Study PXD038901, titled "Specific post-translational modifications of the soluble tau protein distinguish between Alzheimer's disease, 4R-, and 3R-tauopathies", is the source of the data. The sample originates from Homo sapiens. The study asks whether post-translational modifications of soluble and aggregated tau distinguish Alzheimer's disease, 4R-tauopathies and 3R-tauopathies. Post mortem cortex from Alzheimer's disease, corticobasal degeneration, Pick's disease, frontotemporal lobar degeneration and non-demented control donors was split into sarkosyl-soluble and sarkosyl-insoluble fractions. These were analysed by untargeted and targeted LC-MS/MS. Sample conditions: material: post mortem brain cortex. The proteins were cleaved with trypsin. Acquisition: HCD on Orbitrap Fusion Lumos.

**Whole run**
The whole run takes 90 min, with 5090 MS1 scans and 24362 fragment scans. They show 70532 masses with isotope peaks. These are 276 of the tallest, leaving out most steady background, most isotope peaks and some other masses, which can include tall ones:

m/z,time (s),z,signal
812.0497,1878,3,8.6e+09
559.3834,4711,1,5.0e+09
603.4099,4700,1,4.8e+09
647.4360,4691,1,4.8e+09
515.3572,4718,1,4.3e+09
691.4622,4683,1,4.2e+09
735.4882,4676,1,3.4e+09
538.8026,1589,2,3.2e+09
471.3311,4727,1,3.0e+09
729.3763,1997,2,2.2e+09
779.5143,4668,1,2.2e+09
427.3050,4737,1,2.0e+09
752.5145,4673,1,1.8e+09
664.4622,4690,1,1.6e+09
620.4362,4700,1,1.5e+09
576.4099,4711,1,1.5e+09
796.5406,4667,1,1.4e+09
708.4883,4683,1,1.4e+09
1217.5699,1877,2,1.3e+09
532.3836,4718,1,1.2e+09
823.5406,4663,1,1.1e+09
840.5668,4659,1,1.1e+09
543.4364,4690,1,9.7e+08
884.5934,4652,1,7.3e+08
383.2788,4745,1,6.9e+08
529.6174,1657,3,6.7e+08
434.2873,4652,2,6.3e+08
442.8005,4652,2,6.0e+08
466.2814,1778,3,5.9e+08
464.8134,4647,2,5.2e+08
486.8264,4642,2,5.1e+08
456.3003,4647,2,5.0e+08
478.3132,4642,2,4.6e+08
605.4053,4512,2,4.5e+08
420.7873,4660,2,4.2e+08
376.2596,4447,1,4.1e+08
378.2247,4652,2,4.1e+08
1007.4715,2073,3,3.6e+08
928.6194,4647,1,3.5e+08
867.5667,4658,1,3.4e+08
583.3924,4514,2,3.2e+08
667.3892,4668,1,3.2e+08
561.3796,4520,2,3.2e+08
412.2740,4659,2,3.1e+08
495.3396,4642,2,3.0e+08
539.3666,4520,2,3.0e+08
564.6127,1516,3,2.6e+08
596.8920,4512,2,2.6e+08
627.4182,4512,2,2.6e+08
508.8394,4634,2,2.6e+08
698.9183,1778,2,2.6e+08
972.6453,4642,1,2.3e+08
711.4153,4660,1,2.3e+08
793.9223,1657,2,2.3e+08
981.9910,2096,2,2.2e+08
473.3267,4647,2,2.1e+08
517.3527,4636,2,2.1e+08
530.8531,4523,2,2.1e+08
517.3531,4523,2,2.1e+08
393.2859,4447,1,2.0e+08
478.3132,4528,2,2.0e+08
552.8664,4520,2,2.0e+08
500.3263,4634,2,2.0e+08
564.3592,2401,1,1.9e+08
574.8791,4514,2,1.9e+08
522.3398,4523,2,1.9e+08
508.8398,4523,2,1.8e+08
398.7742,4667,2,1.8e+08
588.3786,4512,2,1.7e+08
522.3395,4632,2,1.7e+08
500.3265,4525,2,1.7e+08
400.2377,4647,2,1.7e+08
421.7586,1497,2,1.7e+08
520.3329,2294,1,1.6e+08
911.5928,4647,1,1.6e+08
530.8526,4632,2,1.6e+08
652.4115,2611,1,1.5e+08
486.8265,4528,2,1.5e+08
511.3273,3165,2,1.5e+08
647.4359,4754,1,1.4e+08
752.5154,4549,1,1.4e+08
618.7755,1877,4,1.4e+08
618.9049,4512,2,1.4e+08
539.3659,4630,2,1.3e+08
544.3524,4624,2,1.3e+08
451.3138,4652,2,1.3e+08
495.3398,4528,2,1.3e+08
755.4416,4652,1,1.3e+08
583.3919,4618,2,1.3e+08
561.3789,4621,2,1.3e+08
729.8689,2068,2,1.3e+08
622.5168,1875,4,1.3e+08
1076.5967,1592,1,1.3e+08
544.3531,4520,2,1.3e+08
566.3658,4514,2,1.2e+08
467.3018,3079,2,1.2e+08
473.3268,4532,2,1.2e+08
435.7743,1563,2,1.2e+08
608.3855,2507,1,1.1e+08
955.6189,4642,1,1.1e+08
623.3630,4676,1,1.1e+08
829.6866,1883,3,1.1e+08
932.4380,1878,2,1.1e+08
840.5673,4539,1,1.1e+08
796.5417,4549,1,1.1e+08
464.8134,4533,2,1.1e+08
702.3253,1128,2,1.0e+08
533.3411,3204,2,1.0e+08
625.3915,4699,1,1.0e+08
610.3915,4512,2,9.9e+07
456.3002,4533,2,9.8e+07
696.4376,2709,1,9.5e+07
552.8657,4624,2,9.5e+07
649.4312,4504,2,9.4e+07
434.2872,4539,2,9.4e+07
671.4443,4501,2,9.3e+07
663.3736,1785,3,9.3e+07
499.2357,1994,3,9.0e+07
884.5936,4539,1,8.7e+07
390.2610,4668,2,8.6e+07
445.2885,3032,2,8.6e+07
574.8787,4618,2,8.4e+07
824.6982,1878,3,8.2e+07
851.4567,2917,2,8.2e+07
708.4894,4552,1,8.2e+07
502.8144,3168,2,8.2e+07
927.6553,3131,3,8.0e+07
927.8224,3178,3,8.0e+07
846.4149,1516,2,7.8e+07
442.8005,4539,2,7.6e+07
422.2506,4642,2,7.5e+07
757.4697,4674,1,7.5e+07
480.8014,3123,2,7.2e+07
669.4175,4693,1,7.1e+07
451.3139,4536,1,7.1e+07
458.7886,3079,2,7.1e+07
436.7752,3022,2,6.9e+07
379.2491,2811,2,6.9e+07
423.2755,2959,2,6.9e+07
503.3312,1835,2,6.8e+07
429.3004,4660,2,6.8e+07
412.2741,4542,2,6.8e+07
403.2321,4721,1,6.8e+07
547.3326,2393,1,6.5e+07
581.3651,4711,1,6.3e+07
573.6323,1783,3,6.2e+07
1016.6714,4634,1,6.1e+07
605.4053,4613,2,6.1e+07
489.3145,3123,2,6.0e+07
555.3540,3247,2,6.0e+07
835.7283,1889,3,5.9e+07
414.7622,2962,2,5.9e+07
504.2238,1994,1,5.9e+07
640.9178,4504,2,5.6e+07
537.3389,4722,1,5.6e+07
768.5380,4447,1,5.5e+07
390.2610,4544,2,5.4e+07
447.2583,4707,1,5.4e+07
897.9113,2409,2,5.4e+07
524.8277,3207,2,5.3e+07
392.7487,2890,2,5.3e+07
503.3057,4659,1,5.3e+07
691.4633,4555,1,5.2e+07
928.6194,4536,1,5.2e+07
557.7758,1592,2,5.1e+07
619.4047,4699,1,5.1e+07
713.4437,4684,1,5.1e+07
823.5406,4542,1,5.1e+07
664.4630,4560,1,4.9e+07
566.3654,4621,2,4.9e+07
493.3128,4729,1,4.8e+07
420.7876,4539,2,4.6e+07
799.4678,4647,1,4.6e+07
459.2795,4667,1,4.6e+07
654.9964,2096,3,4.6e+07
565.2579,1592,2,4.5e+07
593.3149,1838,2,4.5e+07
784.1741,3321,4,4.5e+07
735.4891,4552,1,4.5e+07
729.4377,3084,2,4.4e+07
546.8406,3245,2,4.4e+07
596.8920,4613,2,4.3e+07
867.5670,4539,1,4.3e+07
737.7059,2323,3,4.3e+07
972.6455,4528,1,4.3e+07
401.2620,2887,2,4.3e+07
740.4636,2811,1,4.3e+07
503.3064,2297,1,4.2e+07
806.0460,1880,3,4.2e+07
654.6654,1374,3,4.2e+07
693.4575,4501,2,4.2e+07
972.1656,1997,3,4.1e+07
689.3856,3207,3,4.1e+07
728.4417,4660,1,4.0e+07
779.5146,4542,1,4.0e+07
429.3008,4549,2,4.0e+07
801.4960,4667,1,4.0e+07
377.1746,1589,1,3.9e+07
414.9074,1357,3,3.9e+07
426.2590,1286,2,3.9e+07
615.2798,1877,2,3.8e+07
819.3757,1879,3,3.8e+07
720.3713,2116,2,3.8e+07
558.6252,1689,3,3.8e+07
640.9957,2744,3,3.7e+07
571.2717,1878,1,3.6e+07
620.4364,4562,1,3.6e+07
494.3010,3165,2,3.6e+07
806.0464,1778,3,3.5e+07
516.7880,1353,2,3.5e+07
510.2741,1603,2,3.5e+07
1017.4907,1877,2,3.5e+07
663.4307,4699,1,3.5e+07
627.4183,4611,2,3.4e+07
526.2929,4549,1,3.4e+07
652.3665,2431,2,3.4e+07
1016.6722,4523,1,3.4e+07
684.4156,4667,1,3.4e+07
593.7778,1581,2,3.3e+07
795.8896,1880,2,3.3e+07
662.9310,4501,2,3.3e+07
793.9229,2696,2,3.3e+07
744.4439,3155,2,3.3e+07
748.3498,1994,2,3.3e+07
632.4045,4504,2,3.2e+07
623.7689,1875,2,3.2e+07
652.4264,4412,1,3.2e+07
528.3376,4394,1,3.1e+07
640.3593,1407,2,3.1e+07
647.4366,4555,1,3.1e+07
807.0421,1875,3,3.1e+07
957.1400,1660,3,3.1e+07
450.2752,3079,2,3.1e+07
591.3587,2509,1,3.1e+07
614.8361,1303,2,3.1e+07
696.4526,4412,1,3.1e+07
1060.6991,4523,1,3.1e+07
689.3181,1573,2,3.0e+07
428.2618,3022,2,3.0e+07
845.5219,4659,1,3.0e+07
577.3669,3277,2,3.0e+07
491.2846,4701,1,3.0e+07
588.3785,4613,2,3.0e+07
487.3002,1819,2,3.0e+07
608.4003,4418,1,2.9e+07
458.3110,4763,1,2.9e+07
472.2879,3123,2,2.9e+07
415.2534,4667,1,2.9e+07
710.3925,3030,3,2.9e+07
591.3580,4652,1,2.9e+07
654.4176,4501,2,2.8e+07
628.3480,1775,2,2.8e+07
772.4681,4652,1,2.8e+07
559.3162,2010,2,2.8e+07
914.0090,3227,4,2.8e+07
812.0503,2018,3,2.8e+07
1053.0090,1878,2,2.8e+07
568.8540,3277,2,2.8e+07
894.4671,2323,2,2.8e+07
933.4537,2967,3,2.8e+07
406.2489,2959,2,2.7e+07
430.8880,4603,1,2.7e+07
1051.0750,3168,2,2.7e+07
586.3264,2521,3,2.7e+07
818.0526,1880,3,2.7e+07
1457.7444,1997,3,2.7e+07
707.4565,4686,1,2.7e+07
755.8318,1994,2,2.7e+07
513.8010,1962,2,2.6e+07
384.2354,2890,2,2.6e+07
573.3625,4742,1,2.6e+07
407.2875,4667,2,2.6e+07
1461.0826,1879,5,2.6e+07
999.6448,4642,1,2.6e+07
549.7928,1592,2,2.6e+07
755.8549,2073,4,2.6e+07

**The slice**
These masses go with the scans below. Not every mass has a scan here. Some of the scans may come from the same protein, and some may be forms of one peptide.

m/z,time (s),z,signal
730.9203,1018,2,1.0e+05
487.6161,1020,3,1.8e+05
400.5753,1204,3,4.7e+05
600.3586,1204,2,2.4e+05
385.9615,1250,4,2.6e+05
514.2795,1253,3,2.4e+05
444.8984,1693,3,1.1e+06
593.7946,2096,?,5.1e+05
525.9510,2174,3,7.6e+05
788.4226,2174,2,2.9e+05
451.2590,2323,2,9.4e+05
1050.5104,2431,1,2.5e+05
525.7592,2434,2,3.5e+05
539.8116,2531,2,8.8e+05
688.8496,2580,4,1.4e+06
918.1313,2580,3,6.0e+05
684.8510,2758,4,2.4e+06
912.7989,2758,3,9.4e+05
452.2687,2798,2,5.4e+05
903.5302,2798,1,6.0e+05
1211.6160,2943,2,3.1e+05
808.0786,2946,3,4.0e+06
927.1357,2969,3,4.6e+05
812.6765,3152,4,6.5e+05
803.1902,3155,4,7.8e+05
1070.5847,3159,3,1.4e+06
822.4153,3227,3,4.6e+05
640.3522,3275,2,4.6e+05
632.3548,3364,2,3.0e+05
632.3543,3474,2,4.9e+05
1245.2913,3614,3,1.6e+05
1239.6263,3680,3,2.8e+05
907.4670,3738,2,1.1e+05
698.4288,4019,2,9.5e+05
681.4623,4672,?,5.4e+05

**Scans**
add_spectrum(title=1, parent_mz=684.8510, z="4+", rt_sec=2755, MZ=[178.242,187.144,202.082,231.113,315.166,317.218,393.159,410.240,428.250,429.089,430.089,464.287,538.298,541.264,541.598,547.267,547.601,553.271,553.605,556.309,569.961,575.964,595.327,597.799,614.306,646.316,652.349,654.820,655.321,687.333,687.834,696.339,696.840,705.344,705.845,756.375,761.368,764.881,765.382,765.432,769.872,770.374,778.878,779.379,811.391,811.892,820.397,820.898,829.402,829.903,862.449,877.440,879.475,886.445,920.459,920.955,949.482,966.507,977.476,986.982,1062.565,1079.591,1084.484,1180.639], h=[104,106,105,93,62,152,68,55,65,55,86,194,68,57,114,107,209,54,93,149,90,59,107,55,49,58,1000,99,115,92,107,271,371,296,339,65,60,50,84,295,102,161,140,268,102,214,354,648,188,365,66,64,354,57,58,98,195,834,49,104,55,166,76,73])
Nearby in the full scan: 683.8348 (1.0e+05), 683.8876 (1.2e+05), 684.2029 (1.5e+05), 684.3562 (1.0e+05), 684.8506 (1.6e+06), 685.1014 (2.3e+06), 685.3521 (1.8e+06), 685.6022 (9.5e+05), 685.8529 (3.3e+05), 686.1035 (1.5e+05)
Rank 1: EGKLQPHEFQGGTFTISNLGMFGIK
Confidence: 0.99
Ion assignments: y6 = 652.349 | y9 = 966.507 | b15-H2O++ iso1 = 820.898 | b13-H2O++ iso1 = 696.840 | b15++ iso1 = 829.903 | y8 = 879.475 | b15-H2O++ = 820.397 | b13++ iso1 = 705.845 | b13++ = 705.344 | y7 = 765.432 | b13-H2O++ = 696.339 | y9-NH3 = 949.482 | y4 = 464.287 | b15++ = 829.402 | y10 = 1079.591 | b14-H2O++ iso1 = 770.374 | y3 = 317.218 | b5 = 556.309 | b14++ = 778.878 | b12++ iso1 = 655.321 | y5 = 595.327 | int(SN) = 202.082 | b14-H2O++ = 769.872 | b12++ = 654.820 | b17-H2O++ iso1 = 920.955 | b15+++ iso1 = 553.605 | y11 = 1180.639 | int(GMFG) = 393.159 | b5-H2O = 538.298 | y8-NH3 = 862.449 | b4 = 428.250 | b3 = 315.166 | b17-H2O++ = 920.459 | y10-NH3 = 1062.565 | b10++ = 597.799 | b4-H2O = 410.240 | b15+++ = 553.271 | b18-H2O++ = 977.476

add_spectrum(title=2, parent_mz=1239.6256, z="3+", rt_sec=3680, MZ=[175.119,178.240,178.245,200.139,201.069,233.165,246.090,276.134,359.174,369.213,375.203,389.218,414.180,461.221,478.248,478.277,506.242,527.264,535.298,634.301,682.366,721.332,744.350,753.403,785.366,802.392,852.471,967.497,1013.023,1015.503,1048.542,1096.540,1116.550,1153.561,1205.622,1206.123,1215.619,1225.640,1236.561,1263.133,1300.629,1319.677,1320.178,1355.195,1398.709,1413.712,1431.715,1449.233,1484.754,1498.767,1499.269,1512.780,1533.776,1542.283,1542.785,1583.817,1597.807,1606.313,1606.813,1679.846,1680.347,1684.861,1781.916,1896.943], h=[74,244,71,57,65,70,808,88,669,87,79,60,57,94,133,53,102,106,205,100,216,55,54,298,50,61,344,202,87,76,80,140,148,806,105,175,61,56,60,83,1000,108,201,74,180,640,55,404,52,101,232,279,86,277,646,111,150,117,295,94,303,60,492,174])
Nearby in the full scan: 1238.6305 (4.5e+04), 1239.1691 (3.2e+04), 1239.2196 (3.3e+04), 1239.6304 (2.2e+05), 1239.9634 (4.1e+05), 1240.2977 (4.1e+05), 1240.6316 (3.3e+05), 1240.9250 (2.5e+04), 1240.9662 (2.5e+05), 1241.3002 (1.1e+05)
Rank 1: MNLFQSVTSALDNSLAKDPTAVIFGEDVAFGGVFR
Confidence: 0.99
Ion assignments: y12 = 1300.629 | b2 = 246.090 | y11 = 1153.561 | b3 = 359.174 | y30++ iso1 = 1542.785 | y13 = 1413.712 | y17 = 1781.916 | y28++ = 1449.233 | y8 = 852.471 | y32++ iso1 = 1680.347 | y7 = 753.403 | y31++ iso1 = 1606.813 | y14 = 1512.780 | y30++ = 1542.283 | y29++ iso1 = 1499.269 | y6 = 682.366 | y5 = 535.298 | y9 = 967.497 | y25++ iso1 = 1320.178 | y27++ = 1398.709 | y23++ iso1 = 1206.123 | y18 = 1896.943 | y31-NH3++ = 1597.807 | y10 = 1096.540 | a4 = 478.248 | y31++ = 1606.313 | y15 = 1583.817 | y25++ = 1319.677 | y23++ = 1205.622 | b4 = 506.242 | y29++ = 1498.767 | b5 = 634.301 | y32++ = 1679.846 | int(FQ) = 276.134 | y19++ = 1013.023 | int(PTAV) = 369.213 | y30-NH3++ = 1533.776 | y24++ = 1263.133 | y20++ = 1048.542 | int(NLF) = 375.203 | y26++ = 1355.195 | y1 = 175.119 | b7-H2O = 802.392 | y16 = 1684.861 | int(LFQ) = 389.218 | int(AK) = 200.139 | b6 = 721.332 | y4 = 478.277

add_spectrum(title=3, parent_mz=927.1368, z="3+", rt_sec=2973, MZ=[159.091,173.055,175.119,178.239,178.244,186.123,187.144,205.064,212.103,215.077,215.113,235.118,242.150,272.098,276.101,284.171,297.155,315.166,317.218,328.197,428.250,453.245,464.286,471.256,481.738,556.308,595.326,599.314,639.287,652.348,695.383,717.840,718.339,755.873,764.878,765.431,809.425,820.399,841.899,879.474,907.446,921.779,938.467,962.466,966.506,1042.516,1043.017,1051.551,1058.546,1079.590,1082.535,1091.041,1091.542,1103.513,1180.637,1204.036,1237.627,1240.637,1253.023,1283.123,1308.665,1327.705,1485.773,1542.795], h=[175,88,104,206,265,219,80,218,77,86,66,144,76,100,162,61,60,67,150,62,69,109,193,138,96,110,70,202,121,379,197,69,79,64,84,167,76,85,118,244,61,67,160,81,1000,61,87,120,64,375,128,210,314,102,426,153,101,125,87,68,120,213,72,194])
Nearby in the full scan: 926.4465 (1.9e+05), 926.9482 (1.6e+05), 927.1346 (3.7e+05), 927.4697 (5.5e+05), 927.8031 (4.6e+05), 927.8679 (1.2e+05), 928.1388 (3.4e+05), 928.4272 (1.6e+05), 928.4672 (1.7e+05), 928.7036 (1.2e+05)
Rank 1: unknown

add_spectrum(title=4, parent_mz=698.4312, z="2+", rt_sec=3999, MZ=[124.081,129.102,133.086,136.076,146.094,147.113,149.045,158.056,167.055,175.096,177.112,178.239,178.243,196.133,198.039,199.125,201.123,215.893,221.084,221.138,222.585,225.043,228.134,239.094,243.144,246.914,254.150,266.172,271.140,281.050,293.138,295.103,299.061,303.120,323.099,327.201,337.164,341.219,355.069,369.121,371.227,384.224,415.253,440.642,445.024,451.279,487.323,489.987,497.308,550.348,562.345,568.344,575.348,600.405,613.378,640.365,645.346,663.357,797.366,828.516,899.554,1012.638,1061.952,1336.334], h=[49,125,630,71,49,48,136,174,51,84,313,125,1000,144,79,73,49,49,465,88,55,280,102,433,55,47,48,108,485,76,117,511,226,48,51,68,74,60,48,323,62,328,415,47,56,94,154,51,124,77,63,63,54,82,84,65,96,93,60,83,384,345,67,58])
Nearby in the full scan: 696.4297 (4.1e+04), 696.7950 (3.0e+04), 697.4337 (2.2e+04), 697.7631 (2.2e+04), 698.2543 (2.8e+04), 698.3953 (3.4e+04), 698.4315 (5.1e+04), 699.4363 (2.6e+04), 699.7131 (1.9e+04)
Rank 1: (+43.01)-NLLLAEVINIIK
Confidence: 0.90
Ion assignments: b2 = 271.140 | y8 = 899.554 | y9 = 1012.638 | b3 = 384.224 | b1 = 158.056 | y4 = 487.323 | y1-H2O = 129.102 | b4 = 497.308 | y7 = 828.516 | y5 = 600.405 | int(VIN) = 327.201 | b5 = 568.344 | int(INI) = 341.219 | a2 = 243.144 | y1 = 147.113

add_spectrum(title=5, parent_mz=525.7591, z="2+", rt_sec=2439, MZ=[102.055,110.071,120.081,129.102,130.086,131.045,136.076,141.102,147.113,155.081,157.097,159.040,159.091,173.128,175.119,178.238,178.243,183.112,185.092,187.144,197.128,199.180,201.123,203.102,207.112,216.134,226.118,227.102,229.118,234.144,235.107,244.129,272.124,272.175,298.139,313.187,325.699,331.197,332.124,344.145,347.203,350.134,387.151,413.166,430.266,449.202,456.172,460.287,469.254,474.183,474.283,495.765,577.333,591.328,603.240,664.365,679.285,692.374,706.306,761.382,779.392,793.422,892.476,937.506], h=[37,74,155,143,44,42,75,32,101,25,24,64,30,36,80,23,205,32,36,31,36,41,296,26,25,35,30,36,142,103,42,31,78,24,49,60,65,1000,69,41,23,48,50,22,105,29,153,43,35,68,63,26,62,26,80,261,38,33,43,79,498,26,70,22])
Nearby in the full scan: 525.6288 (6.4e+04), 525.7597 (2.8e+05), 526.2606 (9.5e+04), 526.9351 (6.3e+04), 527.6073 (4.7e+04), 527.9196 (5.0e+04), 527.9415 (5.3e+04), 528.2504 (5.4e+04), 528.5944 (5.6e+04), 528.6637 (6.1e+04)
Rank 1: (+43.01)-DIDSFVPSK
Confidence: 0.90
Ion assignments: y3 = 331.197 | y7 = 779.392 | int(ID-CO) = 201.123 | y6 = 664.365 | imm. F = 120.081 | b4-H2O = 456.172 | y1-H2O = 129.102 | int(ID) = 229.118 | y4 = 430.266 | y2 = 234.144 | y1 = 147.113 | b5-H2O = 603.240 | y7-H2O = 761.382 | b2 = 272.124 | y8 = 892.476 | int(DSF-H2O) = 332.124 | b4 = 474.183 | b1 = 159.040 | y5 = 577.333 | y3-H2O = 313.187 | b3 = 387.151 | int(DSF) = 350.134 | y1-NH3 = 130.086 | a1 = 131.045 | int(SF) = 235.107 | int(VP) = 197.128 | int(PS) = 185.092 | y2-H2O = 216.134 | a2 = 244.129 | int(DSFV) = 449.202 | int(SF-CO) = 207.112 | int(PS-CO) = 157.097

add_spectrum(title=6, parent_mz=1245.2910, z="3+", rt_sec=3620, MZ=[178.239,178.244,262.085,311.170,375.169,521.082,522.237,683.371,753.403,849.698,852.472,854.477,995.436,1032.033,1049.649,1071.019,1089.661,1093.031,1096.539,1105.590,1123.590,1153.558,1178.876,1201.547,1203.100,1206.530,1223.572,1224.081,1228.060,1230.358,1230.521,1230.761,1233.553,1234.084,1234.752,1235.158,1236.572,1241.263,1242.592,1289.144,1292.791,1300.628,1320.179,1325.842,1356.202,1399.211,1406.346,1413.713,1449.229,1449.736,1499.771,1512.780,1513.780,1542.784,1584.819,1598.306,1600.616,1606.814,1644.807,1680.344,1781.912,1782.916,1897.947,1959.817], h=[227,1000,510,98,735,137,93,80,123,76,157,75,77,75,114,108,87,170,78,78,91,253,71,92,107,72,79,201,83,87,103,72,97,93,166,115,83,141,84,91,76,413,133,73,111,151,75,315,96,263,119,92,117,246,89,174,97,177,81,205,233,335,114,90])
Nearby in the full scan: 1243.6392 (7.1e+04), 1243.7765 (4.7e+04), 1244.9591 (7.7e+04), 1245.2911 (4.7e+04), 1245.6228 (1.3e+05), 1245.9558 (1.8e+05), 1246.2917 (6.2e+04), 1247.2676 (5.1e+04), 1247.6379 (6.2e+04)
Rank 1: M(+15.99)NLFQSVTSALDN(+0.98)SLAKDPTAVIFGEDVAFGGVFR
Confidence: 0.35
Ion assignments: b3 = 375.169 | b2 = 262.085 | y12 = 1300.628 | y17 iso1 = 1782.916 | y13 = 1413.713 | y28++ = 1449.736 | y11 = 1153.558 | y30++ = 1542.784 | y17 = 1781.912 | y32++ = 1680.344 | y31++ = 1606.814 | y31-NH3++ = 1598.306 | y8 = 852.472 | y27++ = 1399.211 | y25++ = 1320.179 | y7 = 753.403 | y14 iso1 = 1513.780 | b3-CH4SO = 311.170 | b4 = 522.237 | y14 = 1512.780 | y10 = 1096.539

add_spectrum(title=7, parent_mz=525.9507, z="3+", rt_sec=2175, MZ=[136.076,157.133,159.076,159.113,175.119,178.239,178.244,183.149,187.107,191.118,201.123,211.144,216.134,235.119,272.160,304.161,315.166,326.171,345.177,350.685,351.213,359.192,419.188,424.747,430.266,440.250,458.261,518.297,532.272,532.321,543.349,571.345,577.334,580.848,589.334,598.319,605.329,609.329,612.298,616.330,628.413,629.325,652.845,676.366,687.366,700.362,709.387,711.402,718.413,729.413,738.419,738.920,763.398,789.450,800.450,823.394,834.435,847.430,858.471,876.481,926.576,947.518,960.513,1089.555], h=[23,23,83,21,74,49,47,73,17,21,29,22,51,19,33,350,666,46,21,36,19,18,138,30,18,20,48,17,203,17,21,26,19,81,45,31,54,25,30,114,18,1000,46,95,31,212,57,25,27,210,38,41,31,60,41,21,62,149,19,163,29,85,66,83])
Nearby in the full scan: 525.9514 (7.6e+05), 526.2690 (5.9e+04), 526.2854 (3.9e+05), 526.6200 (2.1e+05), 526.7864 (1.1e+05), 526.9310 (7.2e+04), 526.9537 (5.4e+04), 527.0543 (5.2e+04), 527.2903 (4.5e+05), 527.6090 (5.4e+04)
Rank 1: SAISKEIFAPLDER
Confidence: 0.99
Ion assignments: y5 = 629.325 | y5++ = 315.166 | y2 = 304.161 | y6 = 700.362 | b7 = 729.413 | y4 = 532.272 | b8 = 876.481 | y7 = 847.430 | y3 = 419.188 | b6 = 616.330 | b9 = 947.518 | b2 = 159.076 | y9 = 1089.555 | y1 = 175.119 | int(PL-CO) = 183.149 | y8 = 960.513 | y12++ = 709.387 | int(SK) = 216.134 | int(ISKE) = 458.261 | int(PLD) = 326.171 | y11++ = 652.845 | y6++ = 350.685 | b3 = 272.160 | b6-H2O = 598.319 | y5-NH3 = 612.298 | int(IS) = 201.123 | y10++ = 609.329 | b7-H2O = 711.402 | int(PL) = 211.144 | int(SKE) = 345.177 | b8-H2O = 858.471 | b4 = 359.192 | int(KEIF) = 518.297

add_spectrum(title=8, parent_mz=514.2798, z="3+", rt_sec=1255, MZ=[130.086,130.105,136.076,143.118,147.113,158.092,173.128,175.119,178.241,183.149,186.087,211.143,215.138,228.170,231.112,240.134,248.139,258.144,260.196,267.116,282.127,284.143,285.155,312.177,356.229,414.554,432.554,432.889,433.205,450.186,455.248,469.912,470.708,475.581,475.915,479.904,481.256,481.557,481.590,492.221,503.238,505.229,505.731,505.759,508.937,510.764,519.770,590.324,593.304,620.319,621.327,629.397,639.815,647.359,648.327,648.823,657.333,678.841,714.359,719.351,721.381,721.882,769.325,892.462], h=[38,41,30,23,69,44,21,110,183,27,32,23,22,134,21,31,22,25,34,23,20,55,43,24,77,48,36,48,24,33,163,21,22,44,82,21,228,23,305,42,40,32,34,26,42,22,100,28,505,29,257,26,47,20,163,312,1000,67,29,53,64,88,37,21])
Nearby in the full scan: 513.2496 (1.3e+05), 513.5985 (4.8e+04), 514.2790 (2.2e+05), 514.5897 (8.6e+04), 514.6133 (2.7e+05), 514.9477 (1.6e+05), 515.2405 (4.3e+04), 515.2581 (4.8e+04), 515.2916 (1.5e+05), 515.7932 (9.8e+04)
Rank 1: VKQFEGSTSFVRR
Confidence: 0.99
Ion assignments: y11++ = 657.333 | y10++ = 593.304 | y11-NH3++ = 648.823 | y12+++ iso1 = 481.590 | y12+++ = 481.256 | y8++ = 455.248 | y11-H2O++ = 648.327 | b2 = 228.170 | y1 = 175.119 | y9++ = 519.770 | y12++ iso1 = 721.882 | b3 = 356.229 | y12++ = 721.381 | y1-NH3 = 158.092 | b2-NH3 = 211.143 | y9-H2O++ = 510.764 | y8-NH3 = 892.462 | y5-NH3 = 647.359

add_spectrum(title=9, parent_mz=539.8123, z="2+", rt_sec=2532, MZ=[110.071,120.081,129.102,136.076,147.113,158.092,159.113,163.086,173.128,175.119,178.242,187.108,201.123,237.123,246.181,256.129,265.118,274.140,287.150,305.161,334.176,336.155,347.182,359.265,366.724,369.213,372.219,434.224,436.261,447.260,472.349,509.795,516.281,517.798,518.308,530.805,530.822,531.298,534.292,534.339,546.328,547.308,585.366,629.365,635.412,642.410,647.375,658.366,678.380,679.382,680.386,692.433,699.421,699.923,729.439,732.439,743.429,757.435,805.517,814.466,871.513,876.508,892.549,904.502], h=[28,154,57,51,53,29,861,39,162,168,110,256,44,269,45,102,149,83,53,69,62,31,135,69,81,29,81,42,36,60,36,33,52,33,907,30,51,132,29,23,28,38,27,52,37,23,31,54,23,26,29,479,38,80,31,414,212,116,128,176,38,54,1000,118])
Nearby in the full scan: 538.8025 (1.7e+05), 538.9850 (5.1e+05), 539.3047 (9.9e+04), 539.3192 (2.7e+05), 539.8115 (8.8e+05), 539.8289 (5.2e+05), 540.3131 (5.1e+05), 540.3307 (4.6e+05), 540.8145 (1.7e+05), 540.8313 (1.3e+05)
Rank 1: (+43.01)-FRPTLVFR
Confidence: 0.75
Ion assignments: y6 = 732.439 | y1 = 175.119 | imm. F = 120.081 | b2 = 347.182 | prec-NH3++ = 531.298 | b7 = 904.502 | b6 = 757.435 | y6++ = 366.724 | y2-NH3 = 305.161 | b5 = 658.366 | a7 = 876.508 | a1 = 163.086 | y7-NH3 = 871.513 | y7-NH3++ = 436.261 | a6 = 729.439 | prec-H2O++ = 530.805 | y1-NH3 = 158.092 | y4 = 534.339

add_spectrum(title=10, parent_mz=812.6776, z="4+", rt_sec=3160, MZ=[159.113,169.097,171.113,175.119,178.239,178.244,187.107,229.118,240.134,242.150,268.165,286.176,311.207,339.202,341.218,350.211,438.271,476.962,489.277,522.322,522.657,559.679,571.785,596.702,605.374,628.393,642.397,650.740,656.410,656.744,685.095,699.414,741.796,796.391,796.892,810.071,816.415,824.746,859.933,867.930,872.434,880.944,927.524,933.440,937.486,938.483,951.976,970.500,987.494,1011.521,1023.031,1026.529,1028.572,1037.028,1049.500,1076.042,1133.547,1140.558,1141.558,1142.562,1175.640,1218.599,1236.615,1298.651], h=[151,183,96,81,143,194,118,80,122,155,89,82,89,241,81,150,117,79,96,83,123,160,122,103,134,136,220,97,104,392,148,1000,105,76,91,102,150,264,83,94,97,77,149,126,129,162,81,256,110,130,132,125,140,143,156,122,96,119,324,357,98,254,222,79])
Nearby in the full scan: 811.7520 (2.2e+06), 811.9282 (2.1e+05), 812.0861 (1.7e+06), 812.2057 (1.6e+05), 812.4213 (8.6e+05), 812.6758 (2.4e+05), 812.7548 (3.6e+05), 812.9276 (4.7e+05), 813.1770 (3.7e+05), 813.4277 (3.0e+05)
Rank 1: no peptide assigned

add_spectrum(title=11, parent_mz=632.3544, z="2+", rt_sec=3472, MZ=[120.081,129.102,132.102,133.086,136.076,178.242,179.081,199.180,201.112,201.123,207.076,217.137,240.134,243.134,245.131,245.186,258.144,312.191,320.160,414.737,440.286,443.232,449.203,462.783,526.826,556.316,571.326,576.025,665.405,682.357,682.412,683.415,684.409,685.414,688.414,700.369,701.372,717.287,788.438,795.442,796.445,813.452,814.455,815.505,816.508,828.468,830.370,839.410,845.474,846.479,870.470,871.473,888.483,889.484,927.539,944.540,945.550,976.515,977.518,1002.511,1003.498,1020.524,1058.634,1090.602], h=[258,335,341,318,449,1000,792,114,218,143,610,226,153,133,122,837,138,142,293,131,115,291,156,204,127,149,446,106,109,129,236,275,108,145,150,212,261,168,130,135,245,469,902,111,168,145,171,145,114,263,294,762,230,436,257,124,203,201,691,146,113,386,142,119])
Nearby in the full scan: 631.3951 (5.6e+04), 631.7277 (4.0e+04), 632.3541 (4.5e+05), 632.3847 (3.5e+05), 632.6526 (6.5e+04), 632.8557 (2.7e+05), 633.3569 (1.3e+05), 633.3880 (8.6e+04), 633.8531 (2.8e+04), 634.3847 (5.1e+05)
Rank 1: (+43.01)-YLEKPITMLL
Confidence: 0.90
Ion assignments: y2 = 245.186 | a1 = 179.081 | b1 = 207.076 | imm. Y = 136.076 | y1 = 132.102 | b7-H2O = 870.470 | b2 = 320.160 | int(PITM) = 443.232 | b7 = 888.483 | b3 = 449.203 | int(PITML) = 556.316 | int(PIT) = 312.191 | y8 = 944.540 | int(KPIT) = 440.286 | y7 = 815.505

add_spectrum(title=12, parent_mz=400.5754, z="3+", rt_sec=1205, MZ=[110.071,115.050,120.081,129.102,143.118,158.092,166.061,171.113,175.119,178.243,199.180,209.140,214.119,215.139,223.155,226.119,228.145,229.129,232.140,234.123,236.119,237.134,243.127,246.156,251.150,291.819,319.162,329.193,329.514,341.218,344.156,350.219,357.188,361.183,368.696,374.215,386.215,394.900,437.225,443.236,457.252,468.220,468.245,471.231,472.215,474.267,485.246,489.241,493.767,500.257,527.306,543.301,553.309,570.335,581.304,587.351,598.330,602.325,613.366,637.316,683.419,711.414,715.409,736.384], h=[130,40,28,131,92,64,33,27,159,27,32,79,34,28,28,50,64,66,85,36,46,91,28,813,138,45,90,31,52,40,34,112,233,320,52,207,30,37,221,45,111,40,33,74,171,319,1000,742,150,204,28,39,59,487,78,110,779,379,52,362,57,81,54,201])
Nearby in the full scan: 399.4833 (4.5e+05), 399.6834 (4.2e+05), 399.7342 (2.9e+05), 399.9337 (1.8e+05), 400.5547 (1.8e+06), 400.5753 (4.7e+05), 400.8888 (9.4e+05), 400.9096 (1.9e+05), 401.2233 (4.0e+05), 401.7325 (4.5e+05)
Rank 1: KELNKILEGR
Confidence: 0.99
Ion assignments: y3 = 361.183 | y4 = 474.267 | y1 = 175.119 | y5 = 587.351 | y2 = 232.140 | y1-NH3 = 158.092 | b5 = 613.366 | prec-NH3+++ = 394.900 | y3-NH3 = 344.156 | b4-NH3 = 468.245 | y9-H2O++ = 527.306

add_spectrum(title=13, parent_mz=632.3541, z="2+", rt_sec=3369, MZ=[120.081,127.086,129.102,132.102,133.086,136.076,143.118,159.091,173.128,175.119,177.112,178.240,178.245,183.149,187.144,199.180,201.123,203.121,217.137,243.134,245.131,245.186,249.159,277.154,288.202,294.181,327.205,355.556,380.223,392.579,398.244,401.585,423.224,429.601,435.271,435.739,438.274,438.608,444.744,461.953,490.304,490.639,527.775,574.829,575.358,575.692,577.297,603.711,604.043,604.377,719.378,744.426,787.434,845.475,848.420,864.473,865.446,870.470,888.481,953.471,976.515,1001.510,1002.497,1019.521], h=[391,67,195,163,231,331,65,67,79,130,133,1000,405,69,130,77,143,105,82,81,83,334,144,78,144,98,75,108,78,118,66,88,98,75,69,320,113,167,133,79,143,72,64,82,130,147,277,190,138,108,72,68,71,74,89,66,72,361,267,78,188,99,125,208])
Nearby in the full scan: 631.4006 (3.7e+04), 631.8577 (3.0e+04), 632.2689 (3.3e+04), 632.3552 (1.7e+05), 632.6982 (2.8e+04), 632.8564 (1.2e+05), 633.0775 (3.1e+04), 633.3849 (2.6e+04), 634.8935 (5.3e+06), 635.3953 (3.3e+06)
Rank 1: YLEK(+43.01)PITMLL
Confidence: 0.40
Close rivals: (+43.01)-YLEKPITMLL (0.40)
Ion assignments, assuming the first: b7-H2O = 870.470 | y2 = 245.186 | imm. Y = 136.076 | b7-H2O++ = 435.739 | b4 = 577.297 | b7 = 888.481 | b8 = 1019.521 | y1 = 132.102 | a2 = 249.159 | b7++ = 444.744 | b8-NH3 = 1002.497 | b8-H2O = 1001.510 | b2 = 277.154 | b6 = 787.434

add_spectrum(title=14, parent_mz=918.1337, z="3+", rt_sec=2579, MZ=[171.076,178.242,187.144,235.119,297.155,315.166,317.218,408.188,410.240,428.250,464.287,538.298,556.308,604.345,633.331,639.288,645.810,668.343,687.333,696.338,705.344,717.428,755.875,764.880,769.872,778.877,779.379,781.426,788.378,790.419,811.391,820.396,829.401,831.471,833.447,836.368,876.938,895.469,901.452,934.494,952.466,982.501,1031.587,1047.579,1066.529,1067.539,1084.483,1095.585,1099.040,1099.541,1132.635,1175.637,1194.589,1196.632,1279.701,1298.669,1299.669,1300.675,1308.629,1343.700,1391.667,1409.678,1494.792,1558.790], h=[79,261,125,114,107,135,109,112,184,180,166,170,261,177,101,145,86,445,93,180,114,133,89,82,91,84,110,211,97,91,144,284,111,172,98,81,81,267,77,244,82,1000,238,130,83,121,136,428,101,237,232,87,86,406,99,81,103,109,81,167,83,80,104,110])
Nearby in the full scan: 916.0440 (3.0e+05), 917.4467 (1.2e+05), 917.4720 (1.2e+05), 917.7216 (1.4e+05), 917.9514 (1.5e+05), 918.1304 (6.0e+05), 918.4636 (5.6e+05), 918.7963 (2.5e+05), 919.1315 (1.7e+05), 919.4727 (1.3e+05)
Against scan 1, this peptide measures about 16.00 Da heavier. Recurring here: scan 1's b3, b4, b5, b13++, b14++, b15++, y3 and y4. Shifted by that mass: that scan's y6 to 668.343, y7 to 781.426, y8 to 895.469, y9 to 982.501, y10 to 1095.585.
Rank 1: EGKLQPHEFQGGTFTISNLGM(+15.99)FGIK
Confidence: 0.99
Ion assignments: y9 = 982.501 | y6 = 668.343 | y10 = 1095.585 | y11 = 1196.632 | b15-H2O++ = 820.396 | y8 = 895.469 | b5 = 556.308 | y10-CH4SO = 1031.587 | y20++ iso1 = 1099.541 | y11-CH4SO = 1132.635 | y7 = 781.426 | b4-H2O = 410.240 | b4 = 428.250 | b13-H2O++ = 696.338 | y6-CH4SO = 604.345 | y8-CH4SO = 831.471 | b5-H2O = 538.298 | y12 = 1343.700 | y4 = 464.287 | int(PHEFQ) = 639.288 | b3 = 315.166 | y7-CH4SO = 717.428 | int(PH) = 235.119 | b13++ = 705.344 | b15++ = 829.401 | b14++ iso1 = 779.379 | y15 = 1558.790 | y3 = 317.218 | b3-H2O = 297.155 | y15-CH4SO = 1494.792 | y20++ = 1099.040 | y12-CH4SO = 1279.701 | b7 = 790.419 | b14-H2O++ = 769.872 | b12-H2O++ = 645.810 | b10 = 1194.589 | b14++ = 778.877 | b9 = 1066.529 | b13-H2O = 1391.667 | b16-H2O++ = 876.938 | b12 = 1308.629 | b13 = 1409.678 | b8-H2O = 901.452

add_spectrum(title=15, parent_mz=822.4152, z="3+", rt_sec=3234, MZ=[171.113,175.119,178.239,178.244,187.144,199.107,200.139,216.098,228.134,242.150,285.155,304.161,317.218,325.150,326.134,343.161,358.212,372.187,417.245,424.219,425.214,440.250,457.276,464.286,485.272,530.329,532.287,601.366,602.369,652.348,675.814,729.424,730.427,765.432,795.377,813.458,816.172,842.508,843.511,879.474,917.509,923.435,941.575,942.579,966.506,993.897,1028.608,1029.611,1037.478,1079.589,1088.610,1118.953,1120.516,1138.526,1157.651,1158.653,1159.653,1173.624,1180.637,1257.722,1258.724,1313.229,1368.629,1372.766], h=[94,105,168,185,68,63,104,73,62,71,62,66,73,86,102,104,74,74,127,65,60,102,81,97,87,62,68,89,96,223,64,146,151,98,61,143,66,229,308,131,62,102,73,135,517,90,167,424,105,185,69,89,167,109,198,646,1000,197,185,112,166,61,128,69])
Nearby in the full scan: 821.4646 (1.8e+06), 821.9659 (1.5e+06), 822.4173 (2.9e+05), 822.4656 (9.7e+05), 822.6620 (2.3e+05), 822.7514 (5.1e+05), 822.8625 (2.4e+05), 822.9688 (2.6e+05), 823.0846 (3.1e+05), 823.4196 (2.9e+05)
Relative to scan 1, this peptide measures about 271.15 Da lighter. The peaks in common include scan 1's y3, y4, y6, y7, y8, y9, y10 and y11. Shifted by that mass: scan 1's b5 to 285.155 (b2 here).
Rank 1: (+43.01)-LQPHEFQGGTFTISNLGMFGIK
Confidence: 0.55
Ion assignments: y9 = 966.506 | y6 = 652.348 | y11 = 1180.637 | y10 = 1079.589 | b10-H2O = 1120.516 | y8 = 879.474 | b12-H2O = 1368.629 | b10 = 1138.526 | b9 = 1037.478 | b7 = 923.435 | y7 = 765.432 | y4 = 464.286 | int(SNLG) = 372.187 | y3 = 317.218 | int(GGT) = 216.098 | b2 = 285.155 | b6 = 795.377

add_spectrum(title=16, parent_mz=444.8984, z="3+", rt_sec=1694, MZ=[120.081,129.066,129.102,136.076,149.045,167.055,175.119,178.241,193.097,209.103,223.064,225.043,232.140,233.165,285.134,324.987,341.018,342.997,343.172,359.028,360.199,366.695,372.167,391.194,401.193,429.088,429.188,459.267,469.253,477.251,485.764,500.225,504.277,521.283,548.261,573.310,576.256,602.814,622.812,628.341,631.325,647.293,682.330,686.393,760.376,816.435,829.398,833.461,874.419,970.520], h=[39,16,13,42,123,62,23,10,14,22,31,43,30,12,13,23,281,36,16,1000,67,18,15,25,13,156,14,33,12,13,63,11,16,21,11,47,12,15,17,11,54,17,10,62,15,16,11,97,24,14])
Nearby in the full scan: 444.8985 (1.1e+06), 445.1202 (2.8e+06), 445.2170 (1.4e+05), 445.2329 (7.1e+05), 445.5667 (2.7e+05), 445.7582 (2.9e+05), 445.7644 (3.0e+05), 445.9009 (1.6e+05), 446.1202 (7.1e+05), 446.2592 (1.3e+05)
Rank 1: AGYAHFLNVQGR
Confidence: 0.99
Ion assignments: y7 = 833.461 | y3 = 360.199 | y8++ = 485.764 | y6 = 686.393 | y11++ = 631.325 | y5 = 573.310 | imm. Y = 136.076 | imm. F = 120.081 | y4 = 459.267 | y2 = 232.140 | b8 = 874.419 | y1 = 175.119 | y9++ = 521.283 | b6 = 647.293 | y11-NH3++ = 622.812 | y3-NH3 = 343.172 | b2 = 129.066 | y7-NH3 = 816.435 | b7 = 760.376 | y10++ = 602.814 | int(YAH) = 372.167 | y8 = 970.520 | int(GYAH) = 429.188 | y8-NH3++ = 477.251 | int(AHFL) = 469.253 | b5 = 500.225

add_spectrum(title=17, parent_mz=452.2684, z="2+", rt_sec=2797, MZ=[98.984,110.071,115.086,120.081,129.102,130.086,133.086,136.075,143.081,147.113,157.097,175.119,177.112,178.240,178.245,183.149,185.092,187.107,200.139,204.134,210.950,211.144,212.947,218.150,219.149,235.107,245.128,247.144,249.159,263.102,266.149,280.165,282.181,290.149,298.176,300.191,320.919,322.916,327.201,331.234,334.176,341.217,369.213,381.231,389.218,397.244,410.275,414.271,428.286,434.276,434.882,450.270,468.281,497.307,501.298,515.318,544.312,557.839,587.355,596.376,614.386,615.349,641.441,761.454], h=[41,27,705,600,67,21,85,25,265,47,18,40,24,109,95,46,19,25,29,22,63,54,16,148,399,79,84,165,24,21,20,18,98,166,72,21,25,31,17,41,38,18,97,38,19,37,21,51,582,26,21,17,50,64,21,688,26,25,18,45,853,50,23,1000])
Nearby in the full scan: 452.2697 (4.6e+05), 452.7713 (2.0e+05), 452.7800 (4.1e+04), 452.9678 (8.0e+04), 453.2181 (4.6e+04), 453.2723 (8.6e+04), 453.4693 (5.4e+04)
Rank 1: (+43.01)-VFVSPLAK
Confidence: 0.85
Ion assignments: y7 = 761.454 | y6 = 614.386 | a1 = 115.086 | y5 = 515.318 | imm. F = 120.081 | y4 = 428.286 | int(FV-CO) = 219.149 | b1 = 143.081 | b2 = 290.149 | int(FV) = 247.144 | y2 = 218.150 | int(PLA) = 282.181 | int(SPLA) = 369.213 | int(SPL) = 298.176 | y1-H2O = 129.102 | y5-H2O = 497.307 | int(PL) = 211.144 | y1 = 147.113 | int(PL-CO) = 183.149 | y6-H2O = 596.376 | y3 = 331.234 | int(FVS) = 334.176 | y7++ = 381.231 | int(VSPL) = 397.244 | y2-H2O = 200.139 | int(VS) = 187.107 | y5-H2O++ = 249.159 | y4-H2O = 410.275 | y1-NH3 = 130.086 | int(SP) = 185.092 | b3 = 389.218 | int(SP-CO) = 157.097 | int(SPL-H2O) = 280.165

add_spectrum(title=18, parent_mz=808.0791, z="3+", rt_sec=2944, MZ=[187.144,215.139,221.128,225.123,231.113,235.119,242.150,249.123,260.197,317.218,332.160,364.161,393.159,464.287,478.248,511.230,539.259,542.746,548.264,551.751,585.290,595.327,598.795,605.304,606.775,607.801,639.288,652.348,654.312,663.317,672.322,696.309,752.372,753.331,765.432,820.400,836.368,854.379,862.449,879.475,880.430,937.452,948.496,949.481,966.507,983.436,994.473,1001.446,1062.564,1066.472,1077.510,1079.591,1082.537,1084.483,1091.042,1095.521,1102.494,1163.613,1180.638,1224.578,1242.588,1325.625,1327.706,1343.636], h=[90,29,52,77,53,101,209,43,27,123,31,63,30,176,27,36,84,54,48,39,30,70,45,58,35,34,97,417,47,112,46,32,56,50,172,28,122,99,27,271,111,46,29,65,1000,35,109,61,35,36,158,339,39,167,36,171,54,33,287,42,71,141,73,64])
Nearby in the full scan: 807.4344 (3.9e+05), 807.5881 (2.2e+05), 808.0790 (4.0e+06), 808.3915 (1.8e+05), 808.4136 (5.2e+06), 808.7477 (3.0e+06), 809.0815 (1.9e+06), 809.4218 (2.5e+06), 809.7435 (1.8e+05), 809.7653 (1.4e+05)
Against scan 1, the neutral mass is about 314.16 Da lighter. Shared peaks include that scan's y4, y5, y6, y7, y8, y9, y10 and y11. Shifted by that mass, divided by the ion's charge: that scan's b5 to 242.150 (b2 here), b13++ to 548.264 (b10++ here), b15++ to 672.322 (b12++ here).
Rank 1: LQPHEFQGGTFTISNLGMFGIK
Confidence: 0.99
Ion assignments: y9 = 966.507 | y6 = 652.348 | y10 = 1079.591 | y11 = 1180.638 | y8 = 879.475 | b2 = 242.150 | y4 = 464.287 | y7 = 765.432 | b10 = 1095.521 | b10-H2O = 1077.510 | b12-H2O = 1325.625 | y3 = 317.218 | b12-H2O++ = 663.317 | b7 = 880.430 | b9 = 994.473 | int(PH) = 235.119 | int(PHEFQ) = 639.288 | int(TI-CO) = 187.144 | b10-H2O++ = 539.259 | b2-NH3 = 225.123 | y12 = 1327.706 | b11 = 1242.588 | y5 = 595.327 | y9-NH3 = 949.481 | b12 = 1343.636 | int(PHE) = 364.161 | b5 = 605.304 | b6 = 752.372 | int(TF-H2O) = 231.113 | int(TF-CO) = 221.128 | b10++ = 548.264 | b8 = 937.452 | b12++ = 672.322 | int(TF) = 249.123 | b11-H2O = 1224.578 | y20-NH3++ = 1082.537 | int(PHEF) = 511.230 | y20++ = 1091.042 | y10-NH3 = 1062.564 | y11-NH3 = 1163.613 | int(PHEFQG) = 696.309 | int(GMFG) = 393.159 | y9-H2O = 948.496 | int(TI) = 215.139 | b15-H2O++ = 820.400 | y8-NH3 = 862.449 | y2 = 260.197

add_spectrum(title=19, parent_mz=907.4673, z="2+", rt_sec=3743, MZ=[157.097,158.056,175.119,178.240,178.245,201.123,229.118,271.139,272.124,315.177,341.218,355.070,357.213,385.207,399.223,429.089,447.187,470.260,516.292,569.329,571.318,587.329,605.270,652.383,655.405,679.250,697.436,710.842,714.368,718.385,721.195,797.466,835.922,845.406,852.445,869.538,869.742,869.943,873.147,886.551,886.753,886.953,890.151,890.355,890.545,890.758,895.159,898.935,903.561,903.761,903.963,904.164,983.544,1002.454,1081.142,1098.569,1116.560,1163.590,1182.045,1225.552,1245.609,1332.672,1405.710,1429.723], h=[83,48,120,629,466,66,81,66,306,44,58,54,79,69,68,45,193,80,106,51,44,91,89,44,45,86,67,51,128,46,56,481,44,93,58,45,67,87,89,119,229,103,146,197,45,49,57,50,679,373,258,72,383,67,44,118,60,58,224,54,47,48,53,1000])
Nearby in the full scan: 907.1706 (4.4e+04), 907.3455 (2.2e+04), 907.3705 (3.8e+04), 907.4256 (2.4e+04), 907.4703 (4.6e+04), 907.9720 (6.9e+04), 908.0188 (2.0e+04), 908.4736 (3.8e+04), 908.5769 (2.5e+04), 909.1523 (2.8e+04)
Rank 1: (+43.01)-IDIPSFDWPIAPFPR
Confidence: 0.85
Ion assignments: y12 = 1429.723 | y7 = 797.466 | y8 = 983.544 | b2 = 272.124 | int(PSFD) = 447.187 | y1 = 175.119 | y9 = 1098.569 | y4 = 516.292 | y5 = 587.329 | b1 = 157.097 | a3 = 357.213 | b3 = 385.207 | y11 = 1332.672

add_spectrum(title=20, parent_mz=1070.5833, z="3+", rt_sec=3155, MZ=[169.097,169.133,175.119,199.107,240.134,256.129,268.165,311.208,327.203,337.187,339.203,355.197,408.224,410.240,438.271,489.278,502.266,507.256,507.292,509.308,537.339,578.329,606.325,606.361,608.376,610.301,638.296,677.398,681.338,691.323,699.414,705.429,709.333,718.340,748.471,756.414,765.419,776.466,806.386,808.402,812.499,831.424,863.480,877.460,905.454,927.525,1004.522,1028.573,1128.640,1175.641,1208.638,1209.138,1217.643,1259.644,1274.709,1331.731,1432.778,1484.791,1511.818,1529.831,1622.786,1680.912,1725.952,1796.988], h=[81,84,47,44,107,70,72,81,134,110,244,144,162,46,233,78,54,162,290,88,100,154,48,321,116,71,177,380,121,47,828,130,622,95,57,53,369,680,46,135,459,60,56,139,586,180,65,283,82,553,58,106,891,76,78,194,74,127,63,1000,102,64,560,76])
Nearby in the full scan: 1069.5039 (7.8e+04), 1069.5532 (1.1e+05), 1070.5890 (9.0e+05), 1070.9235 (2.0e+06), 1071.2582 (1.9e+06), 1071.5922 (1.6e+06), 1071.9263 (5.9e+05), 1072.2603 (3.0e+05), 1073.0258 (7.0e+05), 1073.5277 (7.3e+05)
Rank 1: VAPAPAAVVPPTGPGMAPVPTGVFTDIPISNIR
Confidence: 0.99
Ion assignments: y14 = 1529.831 | y24++ = 1217.643 | y6 = 699.414 | b9 = 776.466 | y16 = 1725.952 | y10 = 1175.641 | y7 = 812.499 | b8 = 677.398 | y14++ = 765.419 | b6 = 507.292 | y9 = 1028.573 | b4 = 339.203 | int(PAAVV) = 438.271 | y12 = 1331.731 | y8 = 927.525 | int(PAPAA) = 408.224 | int(PPTGPG) = 507.256 | b7 = 578.329 | int(VPTG) = 355.197 | b17 = 1484.791 | int(APAP) = 337.187 | int(APA) = 240.134 | y24-NH3++ = 1209.138 | b13 = 1128.640 | int(AP) = 169.097 | a4 = 311.208 | y11 = 1274.709 | y4 = 489.278 | y17 = 1796.988 | y13 = 1432.778 | b3 = 268.165 | int(PTG) = 256.129 | b19 = 1680.912 | y14-H2O = 1511.818 | y24-H2O++ = 1208.638 | a9 = 748.471 | y16++ = 863.480 | int(PTGVF) = 502.266 | y14-H2O++ = 756.414 | y1 = 175.119 | int(PT) = 199.107

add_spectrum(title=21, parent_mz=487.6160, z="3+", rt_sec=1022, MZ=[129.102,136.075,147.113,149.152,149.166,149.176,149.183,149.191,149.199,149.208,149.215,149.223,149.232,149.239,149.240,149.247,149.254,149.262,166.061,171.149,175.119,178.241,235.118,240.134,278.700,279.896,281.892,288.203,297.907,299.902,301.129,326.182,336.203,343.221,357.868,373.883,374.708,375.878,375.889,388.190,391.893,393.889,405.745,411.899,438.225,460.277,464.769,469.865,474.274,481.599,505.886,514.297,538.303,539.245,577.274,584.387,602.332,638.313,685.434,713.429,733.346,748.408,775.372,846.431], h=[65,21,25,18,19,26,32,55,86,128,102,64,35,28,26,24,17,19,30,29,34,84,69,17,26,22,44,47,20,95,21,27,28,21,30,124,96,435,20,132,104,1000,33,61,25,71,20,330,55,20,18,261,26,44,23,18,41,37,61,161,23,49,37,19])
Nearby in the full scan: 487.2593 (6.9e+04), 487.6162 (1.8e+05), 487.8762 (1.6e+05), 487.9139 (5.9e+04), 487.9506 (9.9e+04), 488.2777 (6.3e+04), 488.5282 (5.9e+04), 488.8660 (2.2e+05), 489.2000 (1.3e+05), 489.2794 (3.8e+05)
Rank 1: RKVTVEPHPELR
Confidence: 0.99
Ion assignments: y4 = 514.297 | b6 = 713.429 | y6++ = 374.708 | a6 = 685.434 | b8++ = 474.274 | y6 = 748.408 | y2 = 288.203 | y1 = 175.119 | b7++ = 405.745 | y5++ = 326.182 | b5 = 584.387

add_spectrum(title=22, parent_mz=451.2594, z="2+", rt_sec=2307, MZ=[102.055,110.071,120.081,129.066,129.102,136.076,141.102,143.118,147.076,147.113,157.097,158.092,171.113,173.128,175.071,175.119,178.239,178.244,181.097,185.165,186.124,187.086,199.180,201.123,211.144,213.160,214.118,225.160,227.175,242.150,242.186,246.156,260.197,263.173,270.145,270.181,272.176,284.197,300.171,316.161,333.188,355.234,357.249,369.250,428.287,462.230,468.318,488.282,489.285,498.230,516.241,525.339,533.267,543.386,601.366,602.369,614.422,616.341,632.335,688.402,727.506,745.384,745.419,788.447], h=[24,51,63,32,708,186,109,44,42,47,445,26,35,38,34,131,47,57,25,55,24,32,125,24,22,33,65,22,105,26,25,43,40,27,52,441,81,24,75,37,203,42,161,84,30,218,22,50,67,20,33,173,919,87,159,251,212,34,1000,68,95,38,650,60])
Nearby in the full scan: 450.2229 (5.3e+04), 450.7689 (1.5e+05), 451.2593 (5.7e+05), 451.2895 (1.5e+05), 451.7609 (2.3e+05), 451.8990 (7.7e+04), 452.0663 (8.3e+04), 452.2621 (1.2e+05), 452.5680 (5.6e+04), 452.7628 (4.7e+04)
Rank 1: (+43.01)-ILVAEGTR
Confidence: 0.90
Ion assignments: y6 = 632.335 | y5 = 533.267 | a1 = 129.102 | y7 = 745.419 | b1 = 157.097 | b2 = 270.181 | y4 = 462.230 | y3 = 333.188 | y1 = 175.119 | b3 = 369.250 | int(LV-CO) = 185.165 | int(VA-CO) = 143.118 | y3-NH3 = 316.161 | int(VA) = 171.113 | int(LV) = 213.160 | y5-NH3 = 516.241 | y1-NH3 = 158.092 | a2 = 242.186 | int(LVA) = 284.197 | imm. E = 102.055

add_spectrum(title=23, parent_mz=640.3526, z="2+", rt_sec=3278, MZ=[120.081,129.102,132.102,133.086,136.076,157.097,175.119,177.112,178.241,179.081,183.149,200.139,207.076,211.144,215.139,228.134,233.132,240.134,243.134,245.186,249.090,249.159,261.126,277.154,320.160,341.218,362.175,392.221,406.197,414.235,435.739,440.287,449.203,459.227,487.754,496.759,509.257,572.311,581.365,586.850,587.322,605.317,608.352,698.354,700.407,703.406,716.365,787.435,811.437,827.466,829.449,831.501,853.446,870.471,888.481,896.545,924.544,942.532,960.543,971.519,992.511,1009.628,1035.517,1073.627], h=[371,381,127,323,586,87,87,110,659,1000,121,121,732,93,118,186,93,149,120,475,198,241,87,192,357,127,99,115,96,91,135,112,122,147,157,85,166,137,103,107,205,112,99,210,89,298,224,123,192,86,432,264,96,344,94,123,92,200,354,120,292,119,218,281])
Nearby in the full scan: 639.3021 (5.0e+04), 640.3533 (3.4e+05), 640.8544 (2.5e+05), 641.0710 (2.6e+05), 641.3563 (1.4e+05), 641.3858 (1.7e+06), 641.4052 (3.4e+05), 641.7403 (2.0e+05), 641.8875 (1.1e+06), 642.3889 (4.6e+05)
Against scan 11, the neutral mass is about 16.00 Da heavier. Recurring here: scan 11's b1, b2, b3, b7, y1 and y2. Shifted by that mass: that scan's y7 to 831.501, y8 to 960.543.
Rank 1: (+43.01)-YLEKPITM(+15.99)LL
Confidence: 0.90
Ion assignments: a1 = 179.081 | b1 = 207.076 | imm. Y = 136.076 | y2 = 245.186 | b2 = 320.160 | y8 = 960.543 | b7-H2O = 870.471 | y6 = 703.406 | y9 = 1073.627 | y7 = 831.501 | b8 = 1035.517 | y8-H2O = 942.532 | int(TM(+15.99)) = 249.090 | b8-H2O++ = 509.257 | int(PITM(+15.99)) = 459.227 | int(PITM(+15.99)L) = 572.311 | b7-H2O++ = 435.739 | y1 = 132.102 | b6 = 787.435 | y8-CH4SO = 896.545 | b3 = 449.203 | int(PI-CO) = 183.149 | int(LE) = 243.134 | b8-CH4SO = 971.519 | y9-CH4SO = 1009.628 | int(IT) = 215.139 | y3 = 392.221 | int(KPIT) = 440.287 | int(ITM(+15.99)) = 362.175 | prec-CH4SO++ = 608.352 | b7 = 888.481 | int(PI) = 211.144 | int(M(+15.99)L-CO) = 233.132 | int(M(+15.99)L) = 261.126

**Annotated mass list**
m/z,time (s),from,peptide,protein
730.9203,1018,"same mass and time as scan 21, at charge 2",RKVTVEPHPELR,IBA57
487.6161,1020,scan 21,RKVTVEPHPELR,IBA57
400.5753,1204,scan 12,KELNKILEGR,DLAT
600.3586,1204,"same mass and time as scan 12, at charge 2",KELNKILEGR,DLAT
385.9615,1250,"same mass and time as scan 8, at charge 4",VKQFEGSTSFVRR,STXBP6
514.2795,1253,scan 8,VKQFEGSTSFVRR,STXBP6
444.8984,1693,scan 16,AGYAHFLNVQGR,IBA57
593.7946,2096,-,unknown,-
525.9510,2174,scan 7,SAISKEIFAPLDER,STXBP6
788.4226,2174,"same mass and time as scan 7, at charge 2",SAISKEIFAPLDER,STXBP6
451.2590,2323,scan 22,(+43.01)-ILVAEGTR,DLAT
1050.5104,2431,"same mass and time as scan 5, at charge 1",(+43.01)-DIDSFVPSK,DLAT
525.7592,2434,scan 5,(+43.01)-DIDSFVPSK,DLAT
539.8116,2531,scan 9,(+43.01)-FRPTLVFR (uncertain),"ABAT, if the peptide is right"
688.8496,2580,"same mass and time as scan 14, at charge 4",EGKLQPHEFQGGTFTISNLGM(+15.99)FGIK,DLAT
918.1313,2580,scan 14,EGKLQPHEFQGGTFTISNLGM(+15.99)FGIK,DLAT
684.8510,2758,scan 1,EGKLQPHEFQGGTFTISNLGMFGIK,DLAT
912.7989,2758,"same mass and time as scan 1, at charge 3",EGKLQPHEFQGGTFTISNLGMFGIK,DLAT
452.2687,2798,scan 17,(+43.01)-VFVSPLAK,DLAT
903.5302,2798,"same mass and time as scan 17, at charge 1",(+43.01)-VFVSPLAK,DLAT
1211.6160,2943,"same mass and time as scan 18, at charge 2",LQPHEFQGGTFTISNLGMFGIK,DLAT
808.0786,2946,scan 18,LQPHEFQGGTFTISNLGMFGIK,DLAT
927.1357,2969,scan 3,unknown,-
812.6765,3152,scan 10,unknown,-
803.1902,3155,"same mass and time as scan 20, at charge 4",VAPAPAAVVPPTGPGMAPVPTGVFTDIPISNIR,DLAT
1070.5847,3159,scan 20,VAPAPAAVVPPTGPGMAPVPTGVFTDIPISNIR,DLAT
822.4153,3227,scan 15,(+43.01)-LQPHEFQGGTFTISNLGMFGIK (uncertain),"DLAT, if the peptide is right"
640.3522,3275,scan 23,(+43.01)-YLEKPITM(+15.99)LL,DLAT
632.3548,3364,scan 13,YLEK(+43.01)PITMLL (site uncertain),DLAT
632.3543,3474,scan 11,(+43.01)-YLEKPITMLL,DLAT
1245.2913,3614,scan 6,M(+15.99)NLFQSVTSALDN(+0.98)SLAKDPTAVIFGEDVAFGGVFR (only a guess),"BCKDHB, if the peptide is right"
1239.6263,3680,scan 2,MNLFQSVTSALDNSLAKDPTAVIFGEDVAFGGVFR,BCKDHB
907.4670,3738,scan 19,(+43.01)-IDIPSFDWPIAPFPR,ABAT
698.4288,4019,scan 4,(+43.01)-NLLLAEVINIIK,ABAT
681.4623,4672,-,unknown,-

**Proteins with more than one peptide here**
- Scans 1, 5, 11, 12, 13, 14, 17, 18, 20, 22 and 23: 8 peptides of Dihydrolipoyllysine-residue acetyltransferase component of pyruvate dehydrogenase complex, mitochondrial (DLAT, P10515). These scans cover residues 148-155, 355-362, 388-429, 462-471, 550-574 and 638-647 of its 647 residues. Scan 15 may belong here too.
- Scans 4 and 19: 2 peptides of 4-aminobutyrate aminotransferase, mitochondrial (ABAT, P80404). These scans cover residues 236-250 and 389-400 of its 500 residues. Scan 9 may belong here too.
- Scans 7 and 8: 2 peptides of Syntaxin-binding protein 6 (STXBP6, Q8NFX7). These scans cover residues 5-18 and 65-77 of its 210 residues.
- Scans 16 and 21: 2 peptides of Iron-sulfur cluster assembly factor IBA57, mitochondrial (IBA57, Q5T440). These scans cover residues 94-105 and 147-158 of its 356 residues.